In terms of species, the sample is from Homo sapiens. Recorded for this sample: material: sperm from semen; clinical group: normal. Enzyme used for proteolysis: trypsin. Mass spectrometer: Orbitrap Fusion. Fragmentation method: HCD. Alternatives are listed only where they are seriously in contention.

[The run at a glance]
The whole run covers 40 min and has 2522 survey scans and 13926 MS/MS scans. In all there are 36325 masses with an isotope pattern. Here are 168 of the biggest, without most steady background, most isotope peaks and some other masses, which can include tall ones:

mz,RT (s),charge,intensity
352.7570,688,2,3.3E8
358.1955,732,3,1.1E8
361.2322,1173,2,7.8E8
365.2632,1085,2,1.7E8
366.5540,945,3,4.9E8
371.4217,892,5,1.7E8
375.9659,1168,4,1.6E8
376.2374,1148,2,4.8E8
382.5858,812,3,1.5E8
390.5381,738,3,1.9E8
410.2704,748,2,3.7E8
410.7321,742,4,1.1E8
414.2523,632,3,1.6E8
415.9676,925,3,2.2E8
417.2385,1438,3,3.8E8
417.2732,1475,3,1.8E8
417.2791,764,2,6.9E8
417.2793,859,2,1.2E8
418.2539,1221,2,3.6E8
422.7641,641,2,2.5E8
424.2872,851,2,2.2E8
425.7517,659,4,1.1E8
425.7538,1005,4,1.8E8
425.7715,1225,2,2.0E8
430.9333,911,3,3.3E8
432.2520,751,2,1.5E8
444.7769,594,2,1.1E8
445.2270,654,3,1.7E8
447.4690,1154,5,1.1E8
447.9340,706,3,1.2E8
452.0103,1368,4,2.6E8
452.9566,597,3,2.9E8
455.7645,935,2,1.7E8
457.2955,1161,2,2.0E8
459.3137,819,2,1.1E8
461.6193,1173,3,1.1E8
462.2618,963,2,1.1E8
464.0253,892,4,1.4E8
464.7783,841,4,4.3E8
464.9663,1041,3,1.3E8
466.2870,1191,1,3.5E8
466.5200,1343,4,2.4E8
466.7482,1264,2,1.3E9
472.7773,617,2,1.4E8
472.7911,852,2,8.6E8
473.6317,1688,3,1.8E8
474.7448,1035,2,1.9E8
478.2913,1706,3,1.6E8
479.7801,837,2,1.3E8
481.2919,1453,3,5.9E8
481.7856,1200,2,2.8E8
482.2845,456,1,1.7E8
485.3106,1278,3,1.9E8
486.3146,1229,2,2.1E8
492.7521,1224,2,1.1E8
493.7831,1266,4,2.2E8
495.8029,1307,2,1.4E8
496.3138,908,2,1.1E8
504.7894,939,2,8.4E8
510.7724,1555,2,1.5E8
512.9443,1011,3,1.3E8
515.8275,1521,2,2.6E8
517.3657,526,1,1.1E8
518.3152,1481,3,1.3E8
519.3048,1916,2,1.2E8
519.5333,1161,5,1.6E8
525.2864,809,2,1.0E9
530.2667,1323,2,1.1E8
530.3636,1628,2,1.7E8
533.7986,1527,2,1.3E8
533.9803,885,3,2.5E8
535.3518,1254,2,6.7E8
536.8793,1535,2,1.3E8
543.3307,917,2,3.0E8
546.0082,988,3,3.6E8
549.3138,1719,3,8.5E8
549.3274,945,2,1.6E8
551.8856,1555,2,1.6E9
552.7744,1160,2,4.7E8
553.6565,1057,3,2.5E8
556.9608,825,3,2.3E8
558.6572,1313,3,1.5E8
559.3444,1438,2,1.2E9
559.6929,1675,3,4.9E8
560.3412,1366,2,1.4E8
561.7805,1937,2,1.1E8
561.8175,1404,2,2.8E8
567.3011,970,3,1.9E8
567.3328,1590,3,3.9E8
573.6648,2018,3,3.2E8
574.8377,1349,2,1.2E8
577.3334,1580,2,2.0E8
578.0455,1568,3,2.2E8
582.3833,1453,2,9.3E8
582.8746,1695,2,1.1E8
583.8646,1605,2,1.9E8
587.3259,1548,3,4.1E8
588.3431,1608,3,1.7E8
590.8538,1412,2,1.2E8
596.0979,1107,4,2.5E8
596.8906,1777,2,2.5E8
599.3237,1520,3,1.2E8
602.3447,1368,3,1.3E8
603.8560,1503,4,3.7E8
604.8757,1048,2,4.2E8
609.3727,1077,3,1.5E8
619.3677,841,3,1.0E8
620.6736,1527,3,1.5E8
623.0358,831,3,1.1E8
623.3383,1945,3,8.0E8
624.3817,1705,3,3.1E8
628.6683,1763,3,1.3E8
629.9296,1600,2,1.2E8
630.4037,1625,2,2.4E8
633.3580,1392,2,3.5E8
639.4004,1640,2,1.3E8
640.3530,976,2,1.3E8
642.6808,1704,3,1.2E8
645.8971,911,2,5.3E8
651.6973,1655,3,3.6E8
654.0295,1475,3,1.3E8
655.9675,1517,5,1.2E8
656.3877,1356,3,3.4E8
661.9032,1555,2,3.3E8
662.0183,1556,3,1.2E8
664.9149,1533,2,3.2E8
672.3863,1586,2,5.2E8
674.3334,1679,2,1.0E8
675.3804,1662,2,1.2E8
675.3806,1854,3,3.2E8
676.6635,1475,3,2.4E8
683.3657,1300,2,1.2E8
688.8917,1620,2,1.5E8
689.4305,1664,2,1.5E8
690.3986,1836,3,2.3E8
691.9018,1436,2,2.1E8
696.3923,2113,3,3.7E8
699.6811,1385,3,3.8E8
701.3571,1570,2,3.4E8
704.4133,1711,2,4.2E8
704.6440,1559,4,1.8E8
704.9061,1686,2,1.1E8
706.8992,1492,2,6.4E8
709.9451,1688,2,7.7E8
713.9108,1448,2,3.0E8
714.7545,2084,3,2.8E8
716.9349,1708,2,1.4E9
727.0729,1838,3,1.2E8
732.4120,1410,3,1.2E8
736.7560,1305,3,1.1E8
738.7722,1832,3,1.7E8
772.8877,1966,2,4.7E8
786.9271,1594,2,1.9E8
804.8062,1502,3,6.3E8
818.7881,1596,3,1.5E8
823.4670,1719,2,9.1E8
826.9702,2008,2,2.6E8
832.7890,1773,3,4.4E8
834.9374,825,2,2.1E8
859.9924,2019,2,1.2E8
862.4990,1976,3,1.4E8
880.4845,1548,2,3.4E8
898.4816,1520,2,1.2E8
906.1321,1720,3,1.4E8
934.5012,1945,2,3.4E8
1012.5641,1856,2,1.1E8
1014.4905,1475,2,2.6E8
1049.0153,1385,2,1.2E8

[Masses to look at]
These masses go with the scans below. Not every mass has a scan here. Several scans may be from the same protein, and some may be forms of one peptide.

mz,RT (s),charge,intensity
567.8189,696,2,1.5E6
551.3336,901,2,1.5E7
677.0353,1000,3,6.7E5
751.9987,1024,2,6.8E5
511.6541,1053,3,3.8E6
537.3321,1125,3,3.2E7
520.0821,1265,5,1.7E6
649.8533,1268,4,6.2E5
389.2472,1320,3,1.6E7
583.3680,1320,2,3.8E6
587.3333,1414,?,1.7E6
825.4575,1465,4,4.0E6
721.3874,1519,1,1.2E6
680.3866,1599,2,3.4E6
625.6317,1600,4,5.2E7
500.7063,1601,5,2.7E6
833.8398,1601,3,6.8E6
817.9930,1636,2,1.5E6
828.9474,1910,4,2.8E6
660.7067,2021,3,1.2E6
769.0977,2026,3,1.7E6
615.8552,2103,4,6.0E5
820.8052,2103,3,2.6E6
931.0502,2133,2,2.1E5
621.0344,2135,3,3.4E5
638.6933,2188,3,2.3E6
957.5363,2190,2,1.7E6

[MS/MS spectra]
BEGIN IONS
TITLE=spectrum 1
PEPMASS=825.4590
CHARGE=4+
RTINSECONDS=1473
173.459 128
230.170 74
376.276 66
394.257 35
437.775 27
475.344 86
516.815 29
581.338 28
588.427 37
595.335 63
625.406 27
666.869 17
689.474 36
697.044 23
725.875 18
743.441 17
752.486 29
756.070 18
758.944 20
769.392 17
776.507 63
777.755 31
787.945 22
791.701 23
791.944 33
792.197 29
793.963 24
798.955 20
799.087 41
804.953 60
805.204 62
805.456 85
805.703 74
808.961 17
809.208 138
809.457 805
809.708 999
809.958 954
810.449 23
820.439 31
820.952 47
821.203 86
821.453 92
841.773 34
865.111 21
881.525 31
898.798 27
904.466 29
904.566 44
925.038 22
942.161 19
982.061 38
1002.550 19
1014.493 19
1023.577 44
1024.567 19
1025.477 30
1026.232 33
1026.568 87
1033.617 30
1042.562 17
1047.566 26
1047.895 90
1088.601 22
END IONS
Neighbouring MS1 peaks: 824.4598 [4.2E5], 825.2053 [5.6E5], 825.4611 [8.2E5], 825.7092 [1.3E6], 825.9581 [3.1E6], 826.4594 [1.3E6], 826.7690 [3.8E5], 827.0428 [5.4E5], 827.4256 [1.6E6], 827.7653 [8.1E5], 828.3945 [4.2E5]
Top hit: [+229.1629]-AK[+229.1629]ESWEM[+15.9949]NSEEK[+229.1629]LEQSTIVK[+229.1629] (confident, 99%)
Protein: Peptidyl-prolyl cis-trans isomerase FKBP4 (FKBP4, Q02790)
Peak annotations: precursor-CH4SO++++ M+1 (809.708), precursor-CH4SO++++ M+2 (809.958), precursor-CH4SO++++ (809.457), precursor-NH3++++ M+1 (821.453), y2 (475.344), precursor-NH3++++ (821.203), cleaved tag (230.170), y1 (376.276), b6++ (595.335), y5 (776.507), precursor-H2O++++ (820.952), y6 (904.566), b14+++ (799.087), y13++ (982.061), y3 (588.427), y4 (689.474), b3++ (394.257), b15+++ (841.773), y11++ (881.525), y7 (1033.617), y9++ (752.486), b17+++ (904.466), b4++ (437.775), y12++ (925.038), b18+++ (942.161), b13+++ (756.070), b8++ (725.875), b9++ (769.392)

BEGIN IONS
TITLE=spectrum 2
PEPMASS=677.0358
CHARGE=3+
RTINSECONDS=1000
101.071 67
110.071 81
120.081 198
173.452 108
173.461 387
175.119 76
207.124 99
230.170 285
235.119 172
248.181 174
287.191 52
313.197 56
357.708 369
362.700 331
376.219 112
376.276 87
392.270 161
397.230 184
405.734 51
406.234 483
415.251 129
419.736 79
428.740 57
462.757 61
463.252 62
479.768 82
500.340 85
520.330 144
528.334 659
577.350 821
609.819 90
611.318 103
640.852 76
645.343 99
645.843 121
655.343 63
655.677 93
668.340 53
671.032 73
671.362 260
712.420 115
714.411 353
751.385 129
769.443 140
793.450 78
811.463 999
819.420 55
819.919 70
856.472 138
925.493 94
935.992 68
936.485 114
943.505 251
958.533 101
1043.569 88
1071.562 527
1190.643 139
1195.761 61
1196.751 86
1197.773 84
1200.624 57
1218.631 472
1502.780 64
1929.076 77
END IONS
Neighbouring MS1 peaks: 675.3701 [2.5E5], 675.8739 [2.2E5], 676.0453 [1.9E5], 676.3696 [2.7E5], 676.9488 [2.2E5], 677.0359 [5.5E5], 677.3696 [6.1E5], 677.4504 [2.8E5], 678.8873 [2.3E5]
Top hit: not identified

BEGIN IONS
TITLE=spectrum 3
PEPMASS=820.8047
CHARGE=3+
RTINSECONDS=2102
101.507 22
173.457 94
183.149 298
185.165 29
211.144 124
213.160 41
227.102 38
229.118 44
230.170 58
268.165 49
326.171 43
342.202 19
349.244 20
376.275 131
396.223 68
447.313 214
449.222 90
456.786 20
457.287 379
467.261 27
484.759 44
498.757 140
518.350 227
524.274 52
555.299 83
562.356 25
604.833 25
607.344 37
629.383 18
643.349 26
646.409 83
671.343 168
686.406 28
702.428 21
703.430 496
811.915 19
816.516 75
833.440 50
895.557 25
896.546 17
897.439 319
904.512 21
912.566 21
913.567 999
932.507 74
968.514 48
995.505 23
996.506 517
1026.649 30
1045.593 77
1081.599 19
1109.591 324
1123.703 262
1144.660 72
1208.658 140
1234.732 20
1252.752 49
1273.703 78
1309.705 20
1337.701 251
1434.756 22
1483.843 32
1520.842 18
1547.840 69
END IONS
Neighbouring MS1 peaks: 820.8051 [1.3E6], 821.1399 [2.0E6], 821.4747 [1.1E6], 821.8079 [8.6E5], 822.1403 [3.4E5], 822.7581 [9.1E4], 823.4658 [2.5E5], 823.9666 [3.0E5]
Top hit: [+229.1629]-FM[+15.9949]FPEVIVEPIPIGQAAK[+229.1629] (confident, 99%)
Protein: Nucleoside diphosphate kinase homolog 5 (NME5, P56597)
Peak annotations: y7 (913.567), b6 (996.506), y5 (703.430), y7++ (457.287), b7 (1109.591), b5 (897.439), int(PI-CO) (183.149), y9 (1123.703), b9 (1337.701), y3 (518.350), y2 (447.313), b3 (671.343), b8 (1208.658), y1 (376.275), int(PI) (211.144), y4 (646.409), b9-CH4SO (1273.703), b7-CH4SO (1045.593), y6 (816.516), b6-CH4SO (932.507), b8-CH4SO (1144.660), b11 (1547.840), int(PIGQ) (396.223), cleaved tag (230.170), b2 (524.274), b5-CH4SO (833.440), int(PIG) (268.165), y10 (1252.752), a6 (968.514), int(EV) (229.118), int(PEV) (326.171), int(VI) (213.160), int(PE) (227.102), b3-CH4SO (607.344), b11-CH4SO (1483.843), y8 (1026.649), int(VI-CO) (185.165), y5-NH3 (686.406), int(PIGQA) (467.261), a3 (643.349), y9++ (562.356), b10 (1434.756), y10-H2O (1234.732), a9 (1309.705), a1 (349.244), int(EVI) (342.202), a7 (1081.599), y4-NH3 (629.383), y7-NH3 (896.546)

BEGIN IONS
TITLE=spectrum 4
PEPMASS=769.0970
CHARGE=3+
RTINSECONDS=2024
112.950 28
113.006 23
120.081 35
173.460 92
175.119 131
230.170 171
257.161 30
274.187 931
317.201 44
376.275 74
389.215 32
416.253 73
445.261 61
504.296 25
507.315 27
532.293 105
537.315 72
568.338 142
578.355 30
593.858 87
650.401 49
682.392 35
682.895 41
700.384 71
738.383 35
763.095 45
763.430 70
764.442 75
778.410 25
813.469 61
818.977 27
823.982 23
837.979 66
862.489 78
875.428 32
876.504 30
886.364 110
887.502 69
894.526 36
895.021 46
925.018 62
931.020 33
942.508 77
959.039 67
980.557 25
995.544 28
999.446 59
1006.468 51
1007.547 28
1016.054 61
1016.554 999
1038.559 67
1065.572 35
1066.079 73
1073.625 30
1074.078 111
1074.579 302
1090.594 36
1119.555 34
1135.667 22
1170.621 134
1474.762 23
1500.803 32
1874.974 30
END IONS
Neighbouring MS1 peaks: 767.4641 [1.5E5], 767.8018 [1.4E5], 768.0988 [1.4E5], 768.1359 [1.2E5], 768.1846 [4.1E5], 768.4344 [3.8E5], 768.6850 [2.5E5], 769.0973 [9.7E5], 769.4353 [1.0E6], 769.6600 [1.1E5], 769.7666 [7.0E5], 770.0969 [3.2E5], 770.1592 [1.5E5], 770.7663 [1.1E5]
Top hit: [+229.1629]-SQSPALELDK[+229.1629]FLEDVR (confident, 99%)
Protein: Nuclear receptor-binding protein (NRBP1, Q9UHY1)
Peak annotations: b14++ (1016.554), y2 (274.187), cleaved tag (230.170), y7++ (568.338), b9 (1170.621), y1 (175.119), b3 (532.293), b7 (942.508), b10++ (764.442), b15++ (1066.079), b5 (700.384), precursor-NH3+++ (763.430), y13++ (887.502), b13++ (959.039), b8-NH3 (1038.559), b11++ (837.979), b2 (445.261), b6 (813.469), b12++ M+1 (895.021), precursor-H2O+++ (763.095), b1 (317.201), y9++ M+1 (682.895), b12++ (894.526), y9++ (682.392), immonium F (120.081), y14++ (931.020), y3 (389.215), y2-NH3 (257.161), b14-H2O++ (1007.547), y6 (778.410), a3 (504.296), y7 (1135.667)

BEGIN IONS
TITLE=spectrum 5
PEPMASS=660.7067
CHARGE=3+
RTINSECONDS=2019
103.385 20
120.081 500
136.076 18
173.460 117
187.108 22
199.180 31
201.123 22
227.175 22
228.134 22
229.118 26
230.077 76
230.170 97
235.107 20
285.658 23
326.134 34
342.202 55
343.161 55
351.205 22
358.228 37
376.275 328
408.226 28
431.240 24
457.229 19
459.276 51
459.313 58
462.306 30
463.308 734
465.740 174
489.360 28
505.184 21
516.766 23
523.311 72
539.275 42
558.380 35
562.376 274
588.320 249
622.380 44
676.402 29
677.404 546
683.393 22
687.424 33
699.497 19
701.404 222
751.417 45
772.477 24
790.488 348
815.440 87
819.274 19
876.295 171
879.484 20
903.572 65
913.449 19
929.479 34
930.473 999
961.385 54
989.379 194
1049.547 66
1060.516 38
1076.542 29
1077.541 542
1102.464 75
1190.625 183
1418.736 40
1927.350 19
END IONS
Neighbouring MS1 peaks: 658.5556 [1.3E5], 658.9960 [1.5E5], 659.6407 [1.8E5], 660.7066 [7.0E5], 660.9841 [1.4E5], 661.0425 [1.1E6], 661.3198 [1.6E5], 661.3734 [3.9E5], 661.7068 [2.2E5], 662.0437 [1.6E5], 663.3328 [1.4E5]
Top hit: [+229.1629]-QTELNDFLLDVSK[+229.1629] (confident, 99%)
Protein: cAMP and cAMP-inhibited cGMP 3',5'-cyclic phosphodiesterase 10A (PDE10A, Q9Y233)
Peak annotations: b6 (930.473), y2 (463.308), y4 (677.404), b7 (1077.541), immonium F (120.081), y5 (790.488), y1 (376.275), y3 (562.376), b3 (588.320), b4 (701.404), b8 (1190.625), cleaved tag (230.170), b5 (815.440), int(ND) (230.077), a7 (1049.547), y6 (903.572), int(LLD) (342.202), int(LND) (343.161), b2 (459.276), b10 (1418.736), b7-NH3 (1060.516), b1 (358.228), int(LL-CO) (199.180), int(LD) (229.118), y5-H2O (772.477), b4-H2O (683.393), int(LD-CO) (201.123), int(VS) (187.108), int(LL) (227.175), int(LN) (228.134), b6-NH3 (913.449)

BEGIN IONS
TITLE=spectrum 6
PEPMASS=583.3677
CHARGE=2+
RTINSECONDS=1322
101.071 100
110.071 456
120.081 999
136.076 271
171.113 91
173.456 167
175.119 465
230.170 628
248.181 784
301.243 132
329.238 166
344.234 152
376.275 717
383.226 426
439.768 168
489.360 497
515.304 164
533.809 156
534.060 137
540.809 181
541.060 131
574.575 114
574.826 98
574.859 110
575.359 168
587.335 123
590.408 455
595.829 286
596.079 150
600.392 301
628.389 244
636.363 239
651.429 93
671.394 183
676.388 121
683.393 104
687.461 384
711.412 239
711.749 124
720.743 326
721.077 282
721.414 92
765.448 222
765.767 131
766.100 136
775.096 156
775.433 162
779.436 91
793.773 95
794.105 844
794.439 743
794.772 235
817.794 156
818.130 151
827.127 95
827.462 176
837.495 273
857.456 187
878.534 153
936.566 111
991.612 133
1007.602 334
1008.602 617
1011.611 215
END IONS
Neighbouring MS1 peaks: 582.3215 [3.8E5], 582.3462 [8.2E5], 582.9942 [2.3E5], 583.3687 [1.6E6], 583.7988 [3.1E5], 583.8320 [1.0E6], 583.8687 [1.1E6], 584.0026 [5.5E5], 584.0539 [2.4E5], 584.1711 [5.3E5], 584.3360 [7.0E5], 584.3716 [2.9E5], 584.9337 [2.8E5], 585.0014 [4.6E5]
Top hit: [+229.1629]-VGEIHLLR (confident, 99%)
Protein: Signal transducer and activator of transcription 6 (STAT6, P42226)
Peak annotations: cleaved tag (230.170), y1 (175.119), immonium H (110.071), b5++ (383.226), a4 (600.392), y7 (837.495), b4 (628.389), b5 (765.448), b6++ (439.768), b1 (329.238), b3 (515.304), b6 (878.534), b7 (991.612), a1 (301.243), precursor-NH3++ (574.859), y5 (651.429)

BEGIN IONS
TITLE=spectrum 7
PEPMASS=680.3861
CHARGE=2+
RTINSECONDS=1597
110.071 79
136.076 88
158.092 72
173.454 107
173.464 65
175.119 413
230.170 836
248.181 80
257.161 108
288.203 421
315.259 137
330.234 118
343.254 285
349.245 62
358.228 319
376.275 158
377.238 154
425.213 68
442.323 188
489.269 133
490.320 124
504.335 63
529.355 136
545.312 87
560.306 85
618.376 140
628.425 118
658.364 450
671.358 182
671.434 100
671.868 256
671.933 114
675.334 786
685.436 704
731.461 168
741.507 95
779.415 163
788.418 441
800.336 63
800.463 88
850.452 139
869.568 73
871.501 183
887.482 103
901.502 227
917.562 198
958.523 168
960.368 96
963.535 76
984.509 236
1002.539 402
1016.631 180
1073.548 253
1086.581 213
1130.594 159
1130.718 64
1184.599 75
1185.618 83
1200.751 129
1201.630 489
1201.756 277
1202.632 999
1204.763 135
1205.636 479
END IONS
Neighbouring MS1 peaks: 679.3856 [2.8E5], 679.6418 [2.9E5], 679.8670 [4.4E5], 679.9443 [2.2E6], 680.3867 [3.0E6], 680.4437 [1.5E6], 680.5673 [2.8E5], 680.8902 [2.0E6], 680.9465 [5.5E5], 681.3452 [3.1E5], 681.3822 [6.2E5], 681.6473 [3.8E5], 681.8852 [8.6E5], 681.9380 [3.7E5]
Top hit: [+229.1629]-QMADILGQVR (confident, 99%)
Protein: Protein unc-13 homolog B (UNC13B, O14795)
Peak annotations: cleaved tag (230.170), b4 (675.334), y6 (685.436), b5 (788.418), y1 (175.119), y9 (1002.539), b1 (358.228), precursor-NH3++ (671.868), b6 (901.502), b8 (1086.581), y8 (871.501), b7 (958.523), b2 (489.269), a1 (330.234), y2-NH3 (257.161), y7 (800.463), b3 (560.306), y1-NH3 (158.092)
Likely co-fragmented peptide: [+229.1629]-LVSVLQNK[+229.1629] (2+), giving y1 (376.275), b2 (442.323), y2 (490.320), b3 (529.355), y3 (618.376), b4 (628.425), y4 (731.461), b5 (741.507), b6 (869.568), y6 (917.562), y7 (1016.631)

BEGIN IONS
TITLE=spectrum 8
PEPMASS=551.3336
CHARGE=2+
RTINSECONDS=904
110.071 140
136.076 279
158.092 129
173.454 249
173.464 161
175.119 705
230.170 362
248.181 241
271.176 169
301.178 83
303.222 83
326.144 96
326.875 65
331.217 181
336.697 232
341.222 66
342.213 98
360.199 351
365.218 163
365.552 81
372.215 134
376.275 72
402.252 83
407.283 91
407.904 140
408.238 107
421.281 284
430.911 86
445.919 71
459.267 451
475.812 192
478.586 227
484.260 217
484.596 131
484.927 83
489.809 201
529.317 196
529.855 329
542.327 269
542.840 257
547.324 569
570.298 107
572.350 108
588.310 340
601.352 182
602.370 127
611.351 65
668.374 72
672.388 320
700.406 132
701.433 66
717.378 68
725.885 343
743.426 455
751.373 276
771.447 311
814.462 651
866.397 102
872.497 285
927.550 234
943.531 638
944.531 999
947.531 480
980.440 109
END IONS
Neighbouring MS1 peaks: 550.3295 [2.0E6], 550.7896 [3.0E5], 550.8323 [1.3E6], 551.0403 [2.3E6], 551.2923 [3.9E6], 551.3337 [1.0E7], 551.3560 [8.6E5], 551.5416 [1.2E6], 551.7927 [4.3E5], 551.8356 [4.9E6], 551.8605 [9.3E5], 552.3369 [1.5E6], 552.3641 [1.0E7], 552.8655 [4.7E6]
Top hit: [+229.1629]-TAQAAAALR (confident, 99%)
Protein: Galactokinase (GALK1, P51570)
Peak annotations: y1 (175.119), b7 (814.462), b6 (743.426), cleaved tag (230.170), b5 (672.388), y8 (771.447), precursor-H2O++ (542.327), b8 (927.550), b4 (601.352), b1 (331.217), y2-NH3 (271.176), y7 (700.406), y1-NH3 (158.092), y6 (572.350), y3-NH3 (342.213), a1 (303.222), b2 (402.252)

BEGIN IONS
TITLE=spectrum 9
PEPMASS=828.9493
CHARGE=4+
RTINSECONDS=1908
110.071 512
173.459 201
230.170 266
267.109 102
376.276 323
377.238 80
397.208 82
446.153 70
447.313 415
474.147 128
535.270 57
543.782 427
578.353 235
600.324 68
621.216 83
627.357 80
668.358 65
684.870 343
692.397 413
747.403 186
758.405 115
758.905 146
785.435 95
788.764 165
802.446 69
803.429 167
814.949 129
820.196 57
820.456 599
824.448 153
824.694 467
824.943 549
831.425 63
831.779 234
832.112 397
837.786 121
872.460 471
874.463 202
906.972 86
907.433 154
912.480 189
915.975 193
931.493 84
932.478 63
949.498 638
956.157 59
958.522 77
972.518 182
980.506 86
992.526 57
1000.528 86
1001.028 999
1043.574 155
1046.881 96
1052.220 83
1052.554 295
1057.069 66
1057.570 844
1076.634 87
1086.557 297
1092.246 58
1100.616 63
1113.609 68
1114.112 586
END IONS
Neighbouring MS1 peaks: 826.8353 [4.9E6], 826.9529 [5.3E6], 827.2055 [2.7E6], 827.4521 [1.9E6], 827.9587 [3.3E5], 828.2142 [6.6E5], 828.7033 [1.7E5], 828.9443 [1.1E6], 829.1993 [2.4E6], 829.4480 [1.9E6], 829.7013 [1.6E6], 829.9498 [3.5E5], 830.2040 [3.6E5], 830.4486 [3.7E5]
Top hit: [+229.1629]-FYQNNK[+229.1629]DFIDSLGLLHEQNMAK[+229.1629] (confident, 99%)
Protein: Eukaryotic translation initiation factor 3 subunit M (EIF3M, Q7L2H7)
Peak annotations: b13++ (1001.028), b14++ (1057.570), y6 (949.498), y5 (820.456), b15++ (1114.112), precursor-NH3++++ M+1 (824.943), immonium H (110.071), b10++ (872.460), precursor-NH3++++ (824.694), y7++ (543.782), y2 (447.313), y4 (692.397), b17+++ M+1 (832.112), b7++ (684.870), y1 (376.276), y7 (1086.557), cleaved tag (230.170), y3 (578.353), b17+++ (831.779), b18+++ (874.463), b11++ (915.975), b19+++ (912.480), b12++ (972.518), y5-NH3 (803.429), b16+++ (788.764), precursor-H2O++++ (824.448), b8++ M+1 (758.905), b9++ (814.949), b8++ (758.405), int(HE) (267.109), y12++ (785.435), b11-H2O++ (906.972), y6-H2O (931.493), b6++ (627.357), b1 (377.238), y8++ (600.324), b3 (668.358), y6-NH3 (932.478), b20+++ (956.157), y7-NH3++ (535.270)

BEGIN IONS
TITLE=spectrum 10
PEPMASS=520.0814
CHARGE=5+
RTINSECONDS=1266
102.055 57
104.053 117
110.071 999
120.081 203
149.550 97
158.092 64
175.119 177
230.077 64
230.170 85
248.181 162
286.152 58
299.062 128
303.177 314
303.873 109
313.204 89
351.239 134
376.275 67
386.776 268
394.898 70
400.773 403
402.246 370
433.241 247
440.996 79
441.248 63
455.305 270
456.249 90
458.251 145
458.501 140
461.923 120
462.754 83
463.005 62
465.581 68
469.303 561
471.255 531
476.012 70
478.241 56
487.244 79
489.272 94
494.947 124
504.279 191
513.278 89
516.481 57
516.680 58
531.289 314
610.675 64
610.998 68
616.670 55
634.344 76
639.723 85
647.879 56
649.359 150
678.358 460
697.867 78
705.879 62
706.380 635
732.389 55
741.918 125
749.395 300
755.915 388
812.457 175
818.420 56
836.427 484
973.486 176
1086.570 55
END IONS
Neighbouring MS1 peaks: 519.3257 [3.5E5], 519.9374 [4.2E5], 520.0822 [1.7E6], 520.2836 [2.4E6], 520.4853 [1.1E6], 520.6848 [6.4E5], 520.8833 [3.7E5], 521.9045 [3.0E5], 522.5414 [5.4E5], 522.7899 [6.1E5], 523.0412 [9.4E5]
Top hit: [+229.1629]-K[+229.1629]NVHMNDNVLHSAFEVGAR (confident, 99%)
Protein: GDP-L-fucose synthase (GFUS, Q13630)
Peak annotations: immonium H (110.071), b8++ (706.380), b4++ (469.303), b8+++ (471.255), y8 (836.427), y6 (678.358), b3++ (400.773), b9++ (755.915), y4 (402.246), y5 (531.289), y3 (303.177), y7 (749.395), b7+++ (433.241), immonium F (120.081), b9+++ (504.279), y1 (175.119), y9 (973.486), b10++ (812.457), b7++ (649.359), b2++ (351.239), immonium M (104.053), y5-H2O (513.278), b4+++ (313.204), cleaved tag (230.170), y9++ (487.244), b8-NH3++ (697.867), b6+++ (394.898), int(ND) (230.077), y1-NH3 (158.092), y3-NH3 (286.152), precursor-NH3^5 (516.680), precursor-H2O^5 (516.481), immonium E (102.055), y9-H2O++ (478.241), y8-H2O (818.420), b15+++ (732.389), b12+++ (616.670), y10 (1086.570)

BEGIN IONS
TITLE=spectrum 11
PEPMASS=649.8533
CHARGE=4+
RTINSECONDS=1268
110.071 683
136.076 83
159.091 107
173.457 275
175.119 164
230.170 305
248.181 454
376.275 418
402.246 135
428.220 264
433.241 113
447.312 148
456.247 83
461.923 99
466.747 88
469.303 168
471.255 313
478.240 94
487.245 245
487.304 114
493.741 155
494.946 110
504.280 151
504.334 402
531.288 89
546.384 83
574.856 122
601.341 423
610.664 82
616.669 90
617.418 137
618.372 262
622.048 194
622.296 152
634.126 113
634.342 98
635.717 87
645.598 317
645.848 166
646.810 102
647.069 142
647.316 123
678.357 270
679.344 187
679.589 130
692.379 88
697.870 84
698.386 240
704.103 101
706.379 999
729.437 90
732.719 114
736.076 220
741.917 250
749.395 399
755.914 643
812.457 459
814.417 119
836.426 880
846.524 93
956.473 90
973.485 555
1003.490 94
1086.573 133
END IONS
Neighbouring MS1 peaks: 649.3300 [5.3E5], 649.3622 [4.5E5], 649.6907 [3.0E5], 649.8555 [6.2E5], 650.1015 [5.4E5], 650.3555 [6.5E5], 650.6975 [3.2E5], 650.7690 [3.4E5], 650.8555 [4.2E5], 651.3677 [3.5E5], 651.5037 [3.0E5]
Same neutral mass as scan 10, in a different charge state and at about the same time. The peaks in common include that scan's y4, y5, y6, y7, y8, y9, y9++ and y10.
Top hit: [+229.1629]-K[+229.1629]NVHMNDNVLHSAFEVGAR (confident, 99%)
Protein: GDP-L-fucose synthase (GFUS, Q13630)
Peak annotations: b8++ (706.379), y8 (836.426), immonium H (110.071), b9++ (755.914), y9 (973.485), b10++ (812.457), y7 (749.395), precursor-NH3++++ (645.598), b8+++ (471.255), cleaved tag (230.170), y6 (678.357), y9++ (487.245), b4++ (469.303), precursor-NH3++++ M+1 (645.848), y1 (175.119), b9+++ (504.280), y4 (402.246), y10 (1086.573), b7+++ (433.241), y9-H2O++ (478.240), b12+++ (616.669), y5 (531.288), b8-NH3++ (697.870)

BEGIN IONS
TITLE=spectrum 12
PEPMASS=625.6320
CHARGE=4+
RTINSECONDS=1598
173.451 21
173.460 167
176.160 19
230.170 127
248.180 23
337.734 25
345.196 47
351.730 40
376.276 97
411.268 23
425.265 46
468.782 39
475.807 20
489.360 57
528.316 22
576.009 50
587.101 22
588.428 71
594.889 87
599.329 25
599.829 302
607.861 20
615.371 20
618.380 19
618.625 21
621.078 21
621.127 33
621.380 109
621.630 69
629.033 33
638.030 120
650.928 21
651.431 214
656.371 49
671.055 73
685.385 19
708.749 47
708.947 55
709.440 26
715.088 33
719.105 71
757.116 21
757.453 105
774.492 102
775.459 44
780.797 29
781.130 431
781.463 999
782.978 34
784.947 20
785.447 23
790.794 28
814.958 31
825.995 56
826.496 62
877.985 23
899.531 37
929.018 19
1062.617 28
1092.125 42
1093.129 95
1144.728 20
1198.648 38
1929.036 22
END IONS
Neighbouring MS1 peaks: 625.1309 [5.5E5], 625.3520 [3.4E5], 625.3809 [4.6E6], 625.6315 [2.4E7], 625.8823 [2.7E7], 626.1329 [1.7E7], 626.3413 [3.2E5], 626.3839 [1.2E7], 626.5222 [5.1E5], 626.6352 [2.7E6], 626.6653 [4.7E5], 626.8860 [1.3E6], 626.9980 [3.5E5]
Top hit: [+229.1629]-DK[+229.1629]FSFDLGK[+229.1629]GEVIK[+229.1629] (confident, 99%)
Protein: Peptidyl-prolyl cis-trans isomerase FKBP4 (FKBP4, Q02790)
Peak annotations: b6++ (599.829), y8++ (651.431), cleaved tag (230.170), b11+++ (638.030), y5 (774.492), y1 (376.276), y7++ (594.889), b12+++ (671.055), y13+++ (719.105), y3 (588.428), y11++ M+1 (826.496), y2 (489.360), y11++ (825.995), y9++ (708.947), b9+++ (576.009), b7++ (656.371), b1 (345.196), b13+++ (708.749), b3++ (425.265), b2++ (351.730), b4++ (468.782), b6 (1198.648), y12++ (899.531), precursor-H2O++++ (621.127), b13++ (1062.617)

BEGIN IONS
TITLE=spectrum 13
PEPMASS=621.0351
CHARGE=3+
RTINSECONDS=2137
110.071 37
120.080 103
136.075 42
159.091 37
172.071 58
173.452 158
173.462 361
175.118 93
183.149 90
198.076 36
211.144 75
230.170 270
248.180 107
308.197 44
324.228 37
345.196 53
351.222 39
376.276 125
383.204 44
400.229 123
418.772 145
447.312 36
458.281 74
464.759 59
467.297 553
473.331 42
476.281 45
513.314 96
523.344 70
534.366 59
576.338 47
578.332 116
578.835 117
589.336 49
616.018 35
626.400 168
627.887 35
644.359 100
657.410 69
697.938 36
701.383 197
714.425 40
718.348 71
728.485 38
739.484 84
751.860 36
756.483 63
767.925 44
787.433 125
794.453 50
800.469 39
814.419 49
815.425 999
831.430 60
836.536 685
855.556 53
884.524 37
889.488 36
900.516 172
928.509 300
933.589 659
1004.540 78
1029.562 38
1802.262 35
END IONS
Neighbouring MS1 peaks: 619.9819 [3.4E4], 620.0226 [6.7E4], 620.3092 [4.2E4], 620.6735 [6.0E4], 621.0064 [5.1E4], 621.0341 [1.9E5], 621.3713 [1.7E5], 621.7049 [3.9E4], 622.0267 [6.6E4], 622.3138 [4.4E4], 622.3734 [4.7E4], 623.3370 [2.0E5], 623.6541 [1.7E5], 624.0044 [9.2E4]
Top hit: [+229.1629]-N[+0.9840]LWGNLPPLLLPQR (confident, 99%)
Protein: Cancer/testis antigen 47A (CT47A1, Q5JQC4)
Peak annotations: b5 (815.425), y7 (836.536), y8 (933.589), y8++ (467.297), b6 (928.509), cleaved tag (230.170), b4 (701.383), a6 (900.516), y5 (626.400), y7++ (418.772), a5 (787.433), y3 (400.229), b3 (644.359), y4 (513.314), y1 (175.118), int(LP-CO) (183.149), y6 (739.484), int(LP) (211.144), b2 (458.281), int(PPLLL) (534.366), int(GN) (172.071), b1 (345.196), y3-NH3 (383.204), int(LPP) (308.197), immonium W (159.091), int(PLL) (324.228)

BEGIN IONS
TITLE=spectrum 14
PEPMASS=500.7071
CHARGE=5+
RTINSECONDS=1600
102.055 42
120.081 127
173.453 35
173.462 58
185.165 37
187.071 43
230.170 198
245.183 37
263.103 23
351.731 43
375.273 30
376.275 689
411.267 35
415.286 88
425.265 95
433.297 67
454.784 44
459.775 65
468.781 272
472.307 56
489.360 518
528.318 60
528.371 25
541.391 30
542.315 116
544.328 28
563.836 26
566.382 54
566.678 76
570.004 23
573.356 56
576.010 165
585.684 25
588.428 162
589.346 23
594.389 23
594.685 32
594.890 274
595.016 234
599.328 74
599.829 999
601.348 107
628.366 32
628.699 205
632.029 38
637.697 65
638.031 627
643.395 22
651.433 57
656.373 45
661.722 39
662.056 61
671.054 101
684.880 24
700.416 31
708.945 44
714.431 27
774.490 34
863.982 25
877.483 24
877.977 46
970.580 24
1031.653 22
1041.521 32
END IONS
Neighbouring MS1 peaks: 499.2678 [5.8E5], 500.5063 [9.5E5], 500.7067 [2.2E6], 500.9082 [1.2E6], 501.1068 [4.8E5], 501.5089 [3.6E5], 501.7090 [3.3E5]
The same neutral mass as scan 12, in a different charge state and at about the same time. Recurring here: scan 12's b12+++, y1, y2, y3, y5, y7++, y8++ and y9++.
Top hit: [+229.1629]-DK[+229.1629]FSFDLGK[+229.1629]GEVIK[+229.1629] (confident, 99%)
Protein: Peptidyl-prolyl cis-trans isomerase FKBP4 (FKBP4, Q02790)
Peak annotations: b6++ (599.829), y1 (376.275), b11+++ (638.031), y2 (489.360), y7++ (594.890), b4++ (468.781), b10+++ (595.016), cleaved tag (230.170), b9+++ (576.010), y3 (588.428), immonium F (120.081), b5++ (542.315), int(GK[+229.1629]GE) (601.348), b12+++ (671.054), b3++ (425.265), int(GK[+229.1629]) (415.286), b4-H2O++ (459.775), y8++ (651.433), int(GK[+229.1629]G) (472.307), y6++ (566.382), b7++ (656.373), y9++ (708.945), b2++ (351.731), int(GE) (187.071), immonium E (102.055), y2++ (245.183), y5 (774.490), int(K[+229.1629]GE) (544.328), int(LGK[+229.1629]) (528.371), b8++ (684.880), int(FD) (263.103), int(DLGK[+229.1629]) (643.395)

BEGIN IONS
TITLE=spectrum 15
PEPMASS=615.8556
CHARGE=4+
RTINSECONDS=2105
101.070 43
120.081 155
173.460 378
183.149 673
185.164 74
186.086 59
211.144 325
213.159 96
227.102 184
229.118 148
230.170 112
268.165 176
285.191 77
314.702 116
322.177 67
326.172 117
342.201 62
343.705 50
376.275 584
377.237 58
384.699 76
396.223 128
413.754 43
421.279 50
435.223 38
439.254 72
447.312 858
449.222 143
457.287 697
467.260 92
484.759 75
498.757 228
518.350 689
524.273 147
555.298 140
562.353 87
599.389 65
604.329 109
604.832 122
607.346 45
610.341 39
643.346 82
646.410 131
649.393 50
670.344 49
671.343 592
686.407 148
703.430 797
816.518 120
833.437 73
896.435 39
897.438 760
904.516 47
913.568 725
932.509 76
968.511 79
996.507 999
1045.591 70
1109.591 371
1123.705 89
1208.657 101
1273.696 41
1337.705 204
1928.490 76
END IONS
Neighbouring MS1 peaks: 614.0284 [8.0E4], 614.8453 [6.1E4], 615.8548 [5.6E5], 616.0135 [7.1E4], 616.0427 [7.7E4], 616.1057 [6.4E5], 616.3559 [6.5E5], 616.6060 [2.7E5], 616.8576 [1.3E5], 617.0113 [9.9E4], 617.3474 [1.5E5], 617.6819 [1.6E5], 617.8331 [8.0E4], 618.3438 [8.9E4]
Same neutral mass as scan 3, in a different charge state and at about the same time. Recurring here: that scan's y3, y4, y5, y6, y7, y7++, y9 and y9++.
Top hit: [+229.1629]-FM[+15.9949]FPEVIVEPIPIGQAAK[+229.1629] (confident, 99%)
Protein: Nucleoside diphosphate kinase homolog 5 (NME5, P56597)
Peak annotations: b6 (996.507), y2 (447.312), y5 (703.430), b5 (897.438), y7 (913.568), y7++ (457.287), y3 (518.350), int(PI-CO) (183.149), b3 (671.343), y1 (376.275), b7 (1109.591), int(PI) (211.144), b9 (1337.705), int(PE) (227.102), int(PIG) (268.165), immonium F (120.081), int(EV) (229.118), y5-NH3 (686.407), b2 (524.273), y4 (646.410), int(PIGQ) (396.223), y6 (816.518), int(PEV) (326.172), cleaved tag (230.170), b8 (1208.657), int(VI) (213.159), int(PIGQA) (467.260), y9 (1123.705), y9++ (562.353), a3 (643.346), a6 (968.511), b6-CH4SO (932.509), int(VI-CO) (185.164), b5-CH4SO (833.437), int(PEVI) (439.254), b7-CH4SO (1045.591), int(EVI) (342.201), int(GQ) (186.086), b1 (377.237), y5-NH3++ (343.705), int(PIPI) (421.279), b3-CH4SO (607.346), immonium Q (101.070), b9-CH4SO (1273.696)

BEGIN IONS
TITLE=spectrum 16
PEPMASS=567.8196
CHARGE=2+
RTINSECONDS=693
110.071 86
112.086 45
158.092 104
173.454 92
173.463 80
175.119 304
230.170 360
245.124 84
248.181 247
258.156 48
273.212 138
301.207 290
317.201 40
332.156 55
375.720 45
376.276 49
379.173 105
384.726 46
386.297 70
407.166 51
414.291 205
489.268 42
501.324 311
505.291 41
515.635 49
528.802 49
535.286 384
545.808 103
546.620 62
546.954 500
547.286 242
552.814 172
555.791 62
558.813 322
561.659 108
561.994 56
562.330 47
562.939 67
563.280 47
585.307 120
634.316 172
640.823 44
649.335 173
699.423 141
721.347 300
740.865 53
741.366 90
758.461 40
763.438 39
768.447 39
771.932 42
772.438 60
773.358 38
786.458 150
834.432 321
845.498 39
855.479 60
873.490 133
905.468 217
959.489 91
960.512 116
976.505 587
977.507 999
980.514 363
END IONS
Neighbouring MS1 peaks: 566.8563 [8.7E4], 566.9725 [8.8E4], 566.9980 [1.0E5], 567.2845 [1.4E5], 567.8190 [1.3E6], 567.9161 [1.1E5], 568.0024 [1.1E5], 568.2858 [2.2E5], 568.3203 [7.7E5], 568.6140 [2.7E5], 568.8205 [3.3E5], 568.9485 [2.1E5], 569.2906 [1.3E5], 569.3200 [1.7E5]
Top hit: [+229.1629]-AISPTSSSR (confident, 99%)
Protein: Protein unc-13 homolog B (UNC13B, O14795)
Peak annotations: cleaved tag (230.170), precursor-H2O++ (558.813), y8 (834.432), b3 (501.324), y1 (175.119), y7 (721.347), b1 (301.207), b2 (414.291), y6 (634.316), b6 (786.458), b5 (699.423), a1 (273.212), b7 (873.490), b8 (960.512), y1-NH3 (158.092), y2-NH3 (245.124), a2 (386.297), b7-H2O (855.479), y3-NH3 (332.156), immonium R-NH3 (112.086), a6 (758.461), a7 (845.498), b6-H2O (768.447)

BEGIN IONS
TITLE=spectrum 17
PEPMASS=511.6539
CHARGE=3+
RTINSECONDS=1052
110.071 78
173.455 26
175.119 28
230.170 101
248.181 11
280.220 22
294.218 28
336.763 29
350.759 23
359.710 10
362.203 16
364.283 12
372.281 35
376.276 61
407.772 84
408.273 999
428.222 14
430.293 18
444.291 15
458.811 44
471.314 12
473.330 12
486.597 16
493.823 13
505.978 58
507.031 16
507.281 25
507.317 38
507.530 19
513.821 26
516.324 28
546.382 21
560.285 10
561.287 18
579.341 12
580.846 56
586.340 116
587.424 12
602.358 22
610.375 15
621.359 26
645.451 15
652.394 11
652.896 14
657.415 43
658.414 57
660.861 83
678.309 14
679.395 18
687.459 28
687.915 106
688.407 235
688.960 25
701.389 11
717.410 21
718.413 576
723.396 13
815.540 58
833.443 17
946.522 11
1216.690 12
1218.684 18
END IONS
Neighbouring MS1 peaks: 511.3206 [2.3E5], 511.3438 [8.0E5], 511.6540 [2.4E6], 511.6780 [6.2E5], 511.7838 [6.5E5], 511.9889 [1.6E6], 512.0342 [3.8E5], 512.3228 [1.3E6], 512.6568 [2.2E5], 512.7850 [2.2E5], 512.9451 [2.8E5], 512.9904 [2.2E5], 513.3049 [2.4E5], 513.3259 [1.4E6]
Top hit: [+229.1629]-K[+229.1629]IDPNMK[+229.1629] (confident, 99%)
Protein: Cytoplasmic dynein 1 light intermediate chain 1 (DYNC1LI1, Q9Y6G9)
Peak annotations: b3++ (408.273), y4 (718.413), cleaved tag (230.170), y1 (376.276), b3 (815.540), precursor-NH3+++ (505.978), y2 (507.317), b1++ (294.218), y3 (621.359), b5++ (513.821), b2++ (350.759), y5 (833.443), b6++ (579.341), b1 (587.424), y4-NH3 (701.389), y6 (946.522), y4++ (359.710)

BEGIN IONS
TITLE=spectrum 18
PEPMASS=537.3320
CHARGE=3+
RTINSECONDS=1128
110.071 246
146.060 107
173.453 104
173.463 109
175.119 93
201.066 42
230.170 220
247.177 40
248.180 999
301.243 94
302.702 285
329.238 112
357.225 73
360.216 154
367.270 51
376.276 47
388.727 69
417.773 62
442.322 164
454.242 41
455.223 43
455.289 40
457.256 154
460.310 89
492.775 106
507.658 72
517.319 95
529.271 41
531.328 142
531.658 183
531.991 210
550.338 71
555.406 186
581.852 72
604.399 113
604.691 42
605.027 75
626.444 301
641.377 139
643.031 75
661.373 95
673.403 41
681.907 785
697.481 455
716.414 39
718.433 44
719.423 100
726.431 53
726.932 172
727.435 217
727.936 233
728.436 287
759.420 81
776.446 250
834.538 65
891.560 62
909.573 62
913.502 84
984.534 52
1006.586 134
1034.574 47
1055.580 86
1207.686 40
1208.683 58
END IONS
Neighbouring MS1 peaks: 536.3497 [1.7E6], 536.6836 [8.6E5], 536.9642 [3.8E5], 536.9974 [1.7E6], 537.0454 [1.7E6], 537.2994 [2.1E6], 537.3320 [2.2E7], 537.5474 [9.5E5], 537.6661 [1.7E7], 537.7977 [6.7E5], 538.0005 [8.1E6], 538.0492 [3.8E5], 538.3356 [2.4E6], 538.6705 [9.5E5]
Top hit: [+229.1629]-IQLIHDEK[+229.1629]R (likely, 75%)
Protein: Protein AHNAK2 (AHNAK2, Q8IVF2), if the peptide is right
Peak annotations: b4 (697.481), y4 (776.446), immonium H (110.071), cleaved tag (230.170), precursor-NH3+++ M+1 (531.991), precursor-NH3+++ (531.658), y5++ (457.256), precursor-H2O+++ (531.328), y1 (175.119), y5 (913.502), y4-NH3 (759.420), y4++ (388.727), b5 (834.538), b5++ (417.773), b8++ (718.433)

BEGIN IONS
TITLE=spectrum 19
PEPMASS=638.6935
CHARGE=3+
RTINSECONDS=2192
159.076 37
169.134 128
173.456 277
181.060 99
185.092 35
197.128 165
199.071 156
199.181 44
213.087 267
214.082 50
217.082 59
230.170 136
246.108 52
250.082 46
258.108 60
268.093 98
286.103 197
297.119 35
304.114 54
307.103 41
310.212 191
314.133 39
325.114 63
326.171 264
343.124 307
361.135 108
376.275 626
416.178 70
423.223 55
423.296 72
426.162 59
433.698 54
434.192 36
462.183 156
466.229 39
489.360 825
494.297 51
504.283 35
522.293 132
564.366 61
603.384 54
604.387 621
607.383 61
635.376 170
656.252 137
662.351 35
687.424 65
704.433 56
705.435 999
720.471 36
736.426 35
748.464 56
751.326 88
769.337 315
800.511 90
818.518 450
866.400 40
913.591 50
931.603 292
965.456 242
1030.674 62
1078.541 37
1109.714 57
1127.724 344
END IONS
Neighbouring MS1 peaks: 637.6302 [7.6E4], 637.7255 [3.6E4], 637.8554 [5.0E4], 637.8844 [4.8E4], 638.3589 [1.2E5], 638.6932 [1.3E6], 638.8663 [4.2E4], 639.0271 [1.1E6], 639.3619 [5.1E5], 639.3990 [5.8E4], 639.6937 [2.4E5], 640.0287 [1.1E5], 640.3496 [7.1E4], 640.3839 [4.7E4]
Top hit: [+42.0106]-SSSGTPDLPVLLTDLK[+229.1629] (confident, 99%)
Protein: Aldehyde dehydrogenase 1A1 (ALDH1A1, P00352)
Peak annotations: y4 (705.435), y2 (489.360), y1 (376.275), y3 (604.387), y5 (818.518), y8 (1127.724), b8-H2O (769.337), b4-H2O (343.124), y6 (931.603), int(PD) (213.087), int(PDL) (326.171), b10-H2O (965.456), b3-H2O (286.103), int(LPV) (310.212), int(PDLPVL) (635.376), int(PV) (197.128), b2-H2O (199.071), b5 (462.183), b7-H2O (656.252), cleaved tag (230.170), int(PDLPV) (522.293), int(PV-CO) (169.134), b4 (361.135), y5-H2O (800.511), int(LPVL) (423.296), y4-H2O (687.424), y7 (1030.674), y8++ (564.366), b2 (217.082), y8-H2O (1109.714), int(PDLP) (423.223), b3 (304.114), int(SGT) (246.108), y6-H2O (913.591), int(TPD) (314.133), int(GT) (159.076), b11-H2O (1078.541), int(PD-CO) (185.092)

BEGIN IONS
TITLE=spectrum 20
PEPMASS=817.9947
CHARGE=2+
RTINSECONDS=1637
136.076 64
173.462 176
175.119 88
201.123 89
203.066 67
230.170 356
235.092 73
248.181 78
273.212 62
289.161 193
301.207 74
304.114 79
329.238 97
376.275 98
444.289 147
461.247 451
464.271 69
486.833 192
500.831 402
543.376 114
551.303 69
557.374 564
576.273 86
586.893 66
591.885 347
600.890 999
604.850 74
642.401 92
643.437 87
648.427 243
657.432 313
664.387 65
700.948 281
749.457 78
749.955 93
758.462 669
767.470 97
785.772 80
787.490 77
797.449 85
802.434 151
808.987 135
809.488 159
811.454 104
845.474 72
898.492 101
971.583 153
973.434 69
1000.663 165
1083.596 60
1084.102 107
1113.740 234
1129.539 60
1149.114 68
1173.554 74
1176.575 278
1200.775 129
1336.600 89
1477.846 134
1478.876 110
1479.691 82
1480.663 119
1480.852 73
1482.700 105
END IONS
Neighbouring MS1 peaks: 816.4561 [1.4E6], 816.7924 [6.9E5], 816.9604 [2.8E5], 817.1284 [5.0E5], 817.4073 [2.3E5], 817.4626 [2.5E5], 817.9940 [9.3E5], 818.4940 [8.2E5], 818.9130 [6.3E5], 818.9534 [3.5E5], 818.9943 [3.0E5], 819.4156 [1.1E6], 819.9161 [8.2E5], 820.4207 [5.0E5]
Top hit: [+229.1629]-VK[+229.1629]NSLLSLSDT (confident, 98%)
Protein: Eukaryotic translation initiation factor 3 subunit M (EIF3M, Q7L2H7)
Peak annotations: b7++ (600.890), b10++ (758.462), b6++ (557.374), b5++ (500.831), cleaved tag (230.170), b7-H2O++ (591.885), b8++ (657.432), b9++ (700.948), b8-H2O++ (648.427), b6 (1113.740), b5 (1000.663), precursor-H2O++ M+1 (809.488), precursor-H2O++ (808.987), b7 (1200.775), b1 (329.238), b10-NH3++ (749.955), int(SL) (201.123), y3-H2O (304.114), b10-H2O++ (749.457), y2 (235.092), int(SD) (203.066)

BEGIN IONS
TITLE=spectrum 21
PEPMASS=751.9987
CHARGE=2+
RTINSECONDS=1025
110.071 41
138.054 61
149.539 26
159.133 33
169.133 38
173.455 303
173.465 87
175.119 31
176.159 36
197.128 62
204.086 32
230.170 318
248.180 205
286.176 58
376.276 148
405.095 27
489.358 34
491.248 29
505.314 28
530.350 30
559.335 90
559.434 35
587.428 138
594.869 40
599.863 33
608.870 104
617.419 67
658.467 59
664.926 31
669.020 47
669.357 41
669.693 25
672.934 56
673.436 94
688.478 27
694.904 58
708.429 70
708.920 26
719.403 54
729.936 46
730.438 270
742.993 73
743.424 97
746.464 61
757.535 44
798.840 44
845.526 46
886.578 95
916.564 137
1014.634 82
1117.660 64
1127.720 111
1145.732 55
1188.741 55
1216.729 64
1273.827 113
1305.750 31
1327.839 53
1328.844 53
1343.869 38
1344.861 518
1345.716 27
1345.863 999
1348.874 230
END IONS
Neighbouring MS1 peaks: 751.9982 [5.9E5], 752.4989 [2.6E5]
Top hit: [+229.1629]-K[+229.1629]AVEQLK[+229.1629] (confident, 99%)
Protein: Guanine nucleotide-binding protein G(I)/G(S)/G(O) subunit gamma-4 (GNG4, P50150)
Peak annotations: cleaved tag (230.170), y1 (376.276), b1 (587.428), y6 (916.564), b6 (1127.720), b4 (886.578), b5 (1014.634), precursor-H2O++ (742.993), y3 (617.419), y4 (746.464), b2 (658.467), y5 (845.526), b3 (757.535), a1 (559.434), y2 (489.358)

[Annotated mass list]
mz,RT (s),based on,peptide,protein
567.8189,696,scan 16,[+229.1629]-AISPTSSSR,UNC13B
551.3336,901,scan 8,[+229.1629]-TAQAAAALR,GALK1
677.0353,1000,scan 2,unlabelled,-
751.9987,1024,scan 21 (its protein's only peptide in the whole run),[+229.1629]-K[+229.1629]AVEQLK[+229.1629],GNG4 (rests on one peptide)
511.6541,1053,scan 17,[+229.1629]-K[+229.1629]IDPNMK[+229.1629],DYNC1LI1
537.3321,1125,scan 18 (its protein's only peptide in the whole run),[+229.1629]-IQLIHDEK[+229.1629]R (uncertain),"AHNAK2, if the peptide is right (rests on one peptide)"
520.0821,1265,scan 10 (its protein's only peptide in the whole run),[+229.1629]-K[+229.1629]NVHMNDNVLHSAFEVGAR,GFUS (rests on one peptide)
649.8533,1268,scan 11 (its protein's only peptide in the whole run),[+229.1629]-K[+229.1629]NVHMNDNVLHSAFEVGAR,GFUS (rests on one peptide)
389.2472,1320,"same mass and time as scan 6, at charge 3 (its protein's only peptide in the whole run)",[+229.1629]-VGEIHLLR,STAT6 (rests on one peptide)
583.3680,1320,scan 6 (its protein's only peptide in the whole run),[+229.1629]-VGEIHLLR,STAT6 (rests on one peptide)
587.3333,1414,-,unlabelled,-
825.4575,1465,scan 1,[+229.1629]-AK[+229.1629]ESWEM[+15.9949]NSEEK[+229.1629]LEQSTIVK[+229.1629],FKBP4
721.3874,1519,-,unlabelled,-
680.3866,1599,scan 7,[+229.1629]-QMADILGQVR,UNC13B
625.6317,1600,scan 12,[+229.1629]-DK[+229.1629]FSFDLGK[+229.1629]GEVIK[+229.1629],FKBP4
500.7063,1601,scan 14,[+229.1629]-DK[+229.1629]FSFDLGK[+229.1629]GEVIK[+229.1629],FKBP4
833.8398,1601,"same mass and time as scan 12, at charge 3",[+229.1629]-DK[+229.1629]FSFDLGK[+229.1629]GEVIK[+229.1629],FKBP4
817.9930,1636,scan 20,[+229.1629]-VK[+229.1629]NSLLSLSDT,EIF3M
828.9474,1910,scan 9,[+229.1629]-FYQNNK[+229.1629]DFIDSLGLLHEQNMAK[+229.1629],EIF3M
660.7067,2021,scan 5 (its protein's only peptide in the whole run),[+229.1629]-QTELNDFLLDVSK[+229.1629],PDE10A (rests on one peptide)
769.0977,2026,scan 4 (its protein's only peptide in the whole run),[+229.1629]-SQSPALELDK[+229.1629]FLEDVR,NRBP1 (rests on one peptide)
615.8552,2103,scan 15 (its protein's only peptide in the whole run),[+229.1629]-FM[+15.9949]FPEVIVEPIPIGQAAK[+229.1629],NME5 (rests on one peptide)
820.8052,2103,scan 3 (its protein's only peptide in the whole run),[+229.1629]-FM[+15.9949]FPEVIVEPIPIGQAAK[+229.1629],NME5 (rests on one peptide)
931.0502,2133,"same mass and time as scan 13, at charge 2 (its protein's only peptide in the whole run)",[+229.1629]-N[+0.9840]LWGNLPPLLLPQR,CT47A1 (rests on one peptide)
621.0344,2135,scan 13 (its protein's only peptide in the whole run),[+229.1629]-N[+0.9840]LWGNLPPLLLPQR,CT47A1 (rests on one peptide)
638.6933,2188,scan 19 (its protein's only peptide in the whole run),[+42.0106]-SSSGTPDLPVLLTDLK[+229.1629],ALDH1A1 (rests on one peptide)
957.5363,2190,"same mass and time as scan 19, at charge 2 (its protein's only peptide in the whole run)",[+42.0106]-SSSGTPDLPVLLTDLK[+229.1629],ALDH1A1 (rests on one peptide)

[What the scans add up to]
- Scans 1, 12 and 14: 2 peptides of Peptidyl-prolyl cis-trans isomerase FKBP4 (FKBP4, Q02790). These scans cover residues 75-88 and 255-274 of its 459 residues.
- Scans 7 and 16: 2 peptides of Protein unc-13 homolog B (UNC13B, O14795). These scans cover residues 252-260 and 1236-1245 of its 1591 residues.
- Scans 9 and 20: 2 peptides of Eukaryotic translation initiation factor 3 subunit M (EIF3M, Q7L2H7). These scans cover residues 255-276 and 364-374 of its 374 residues.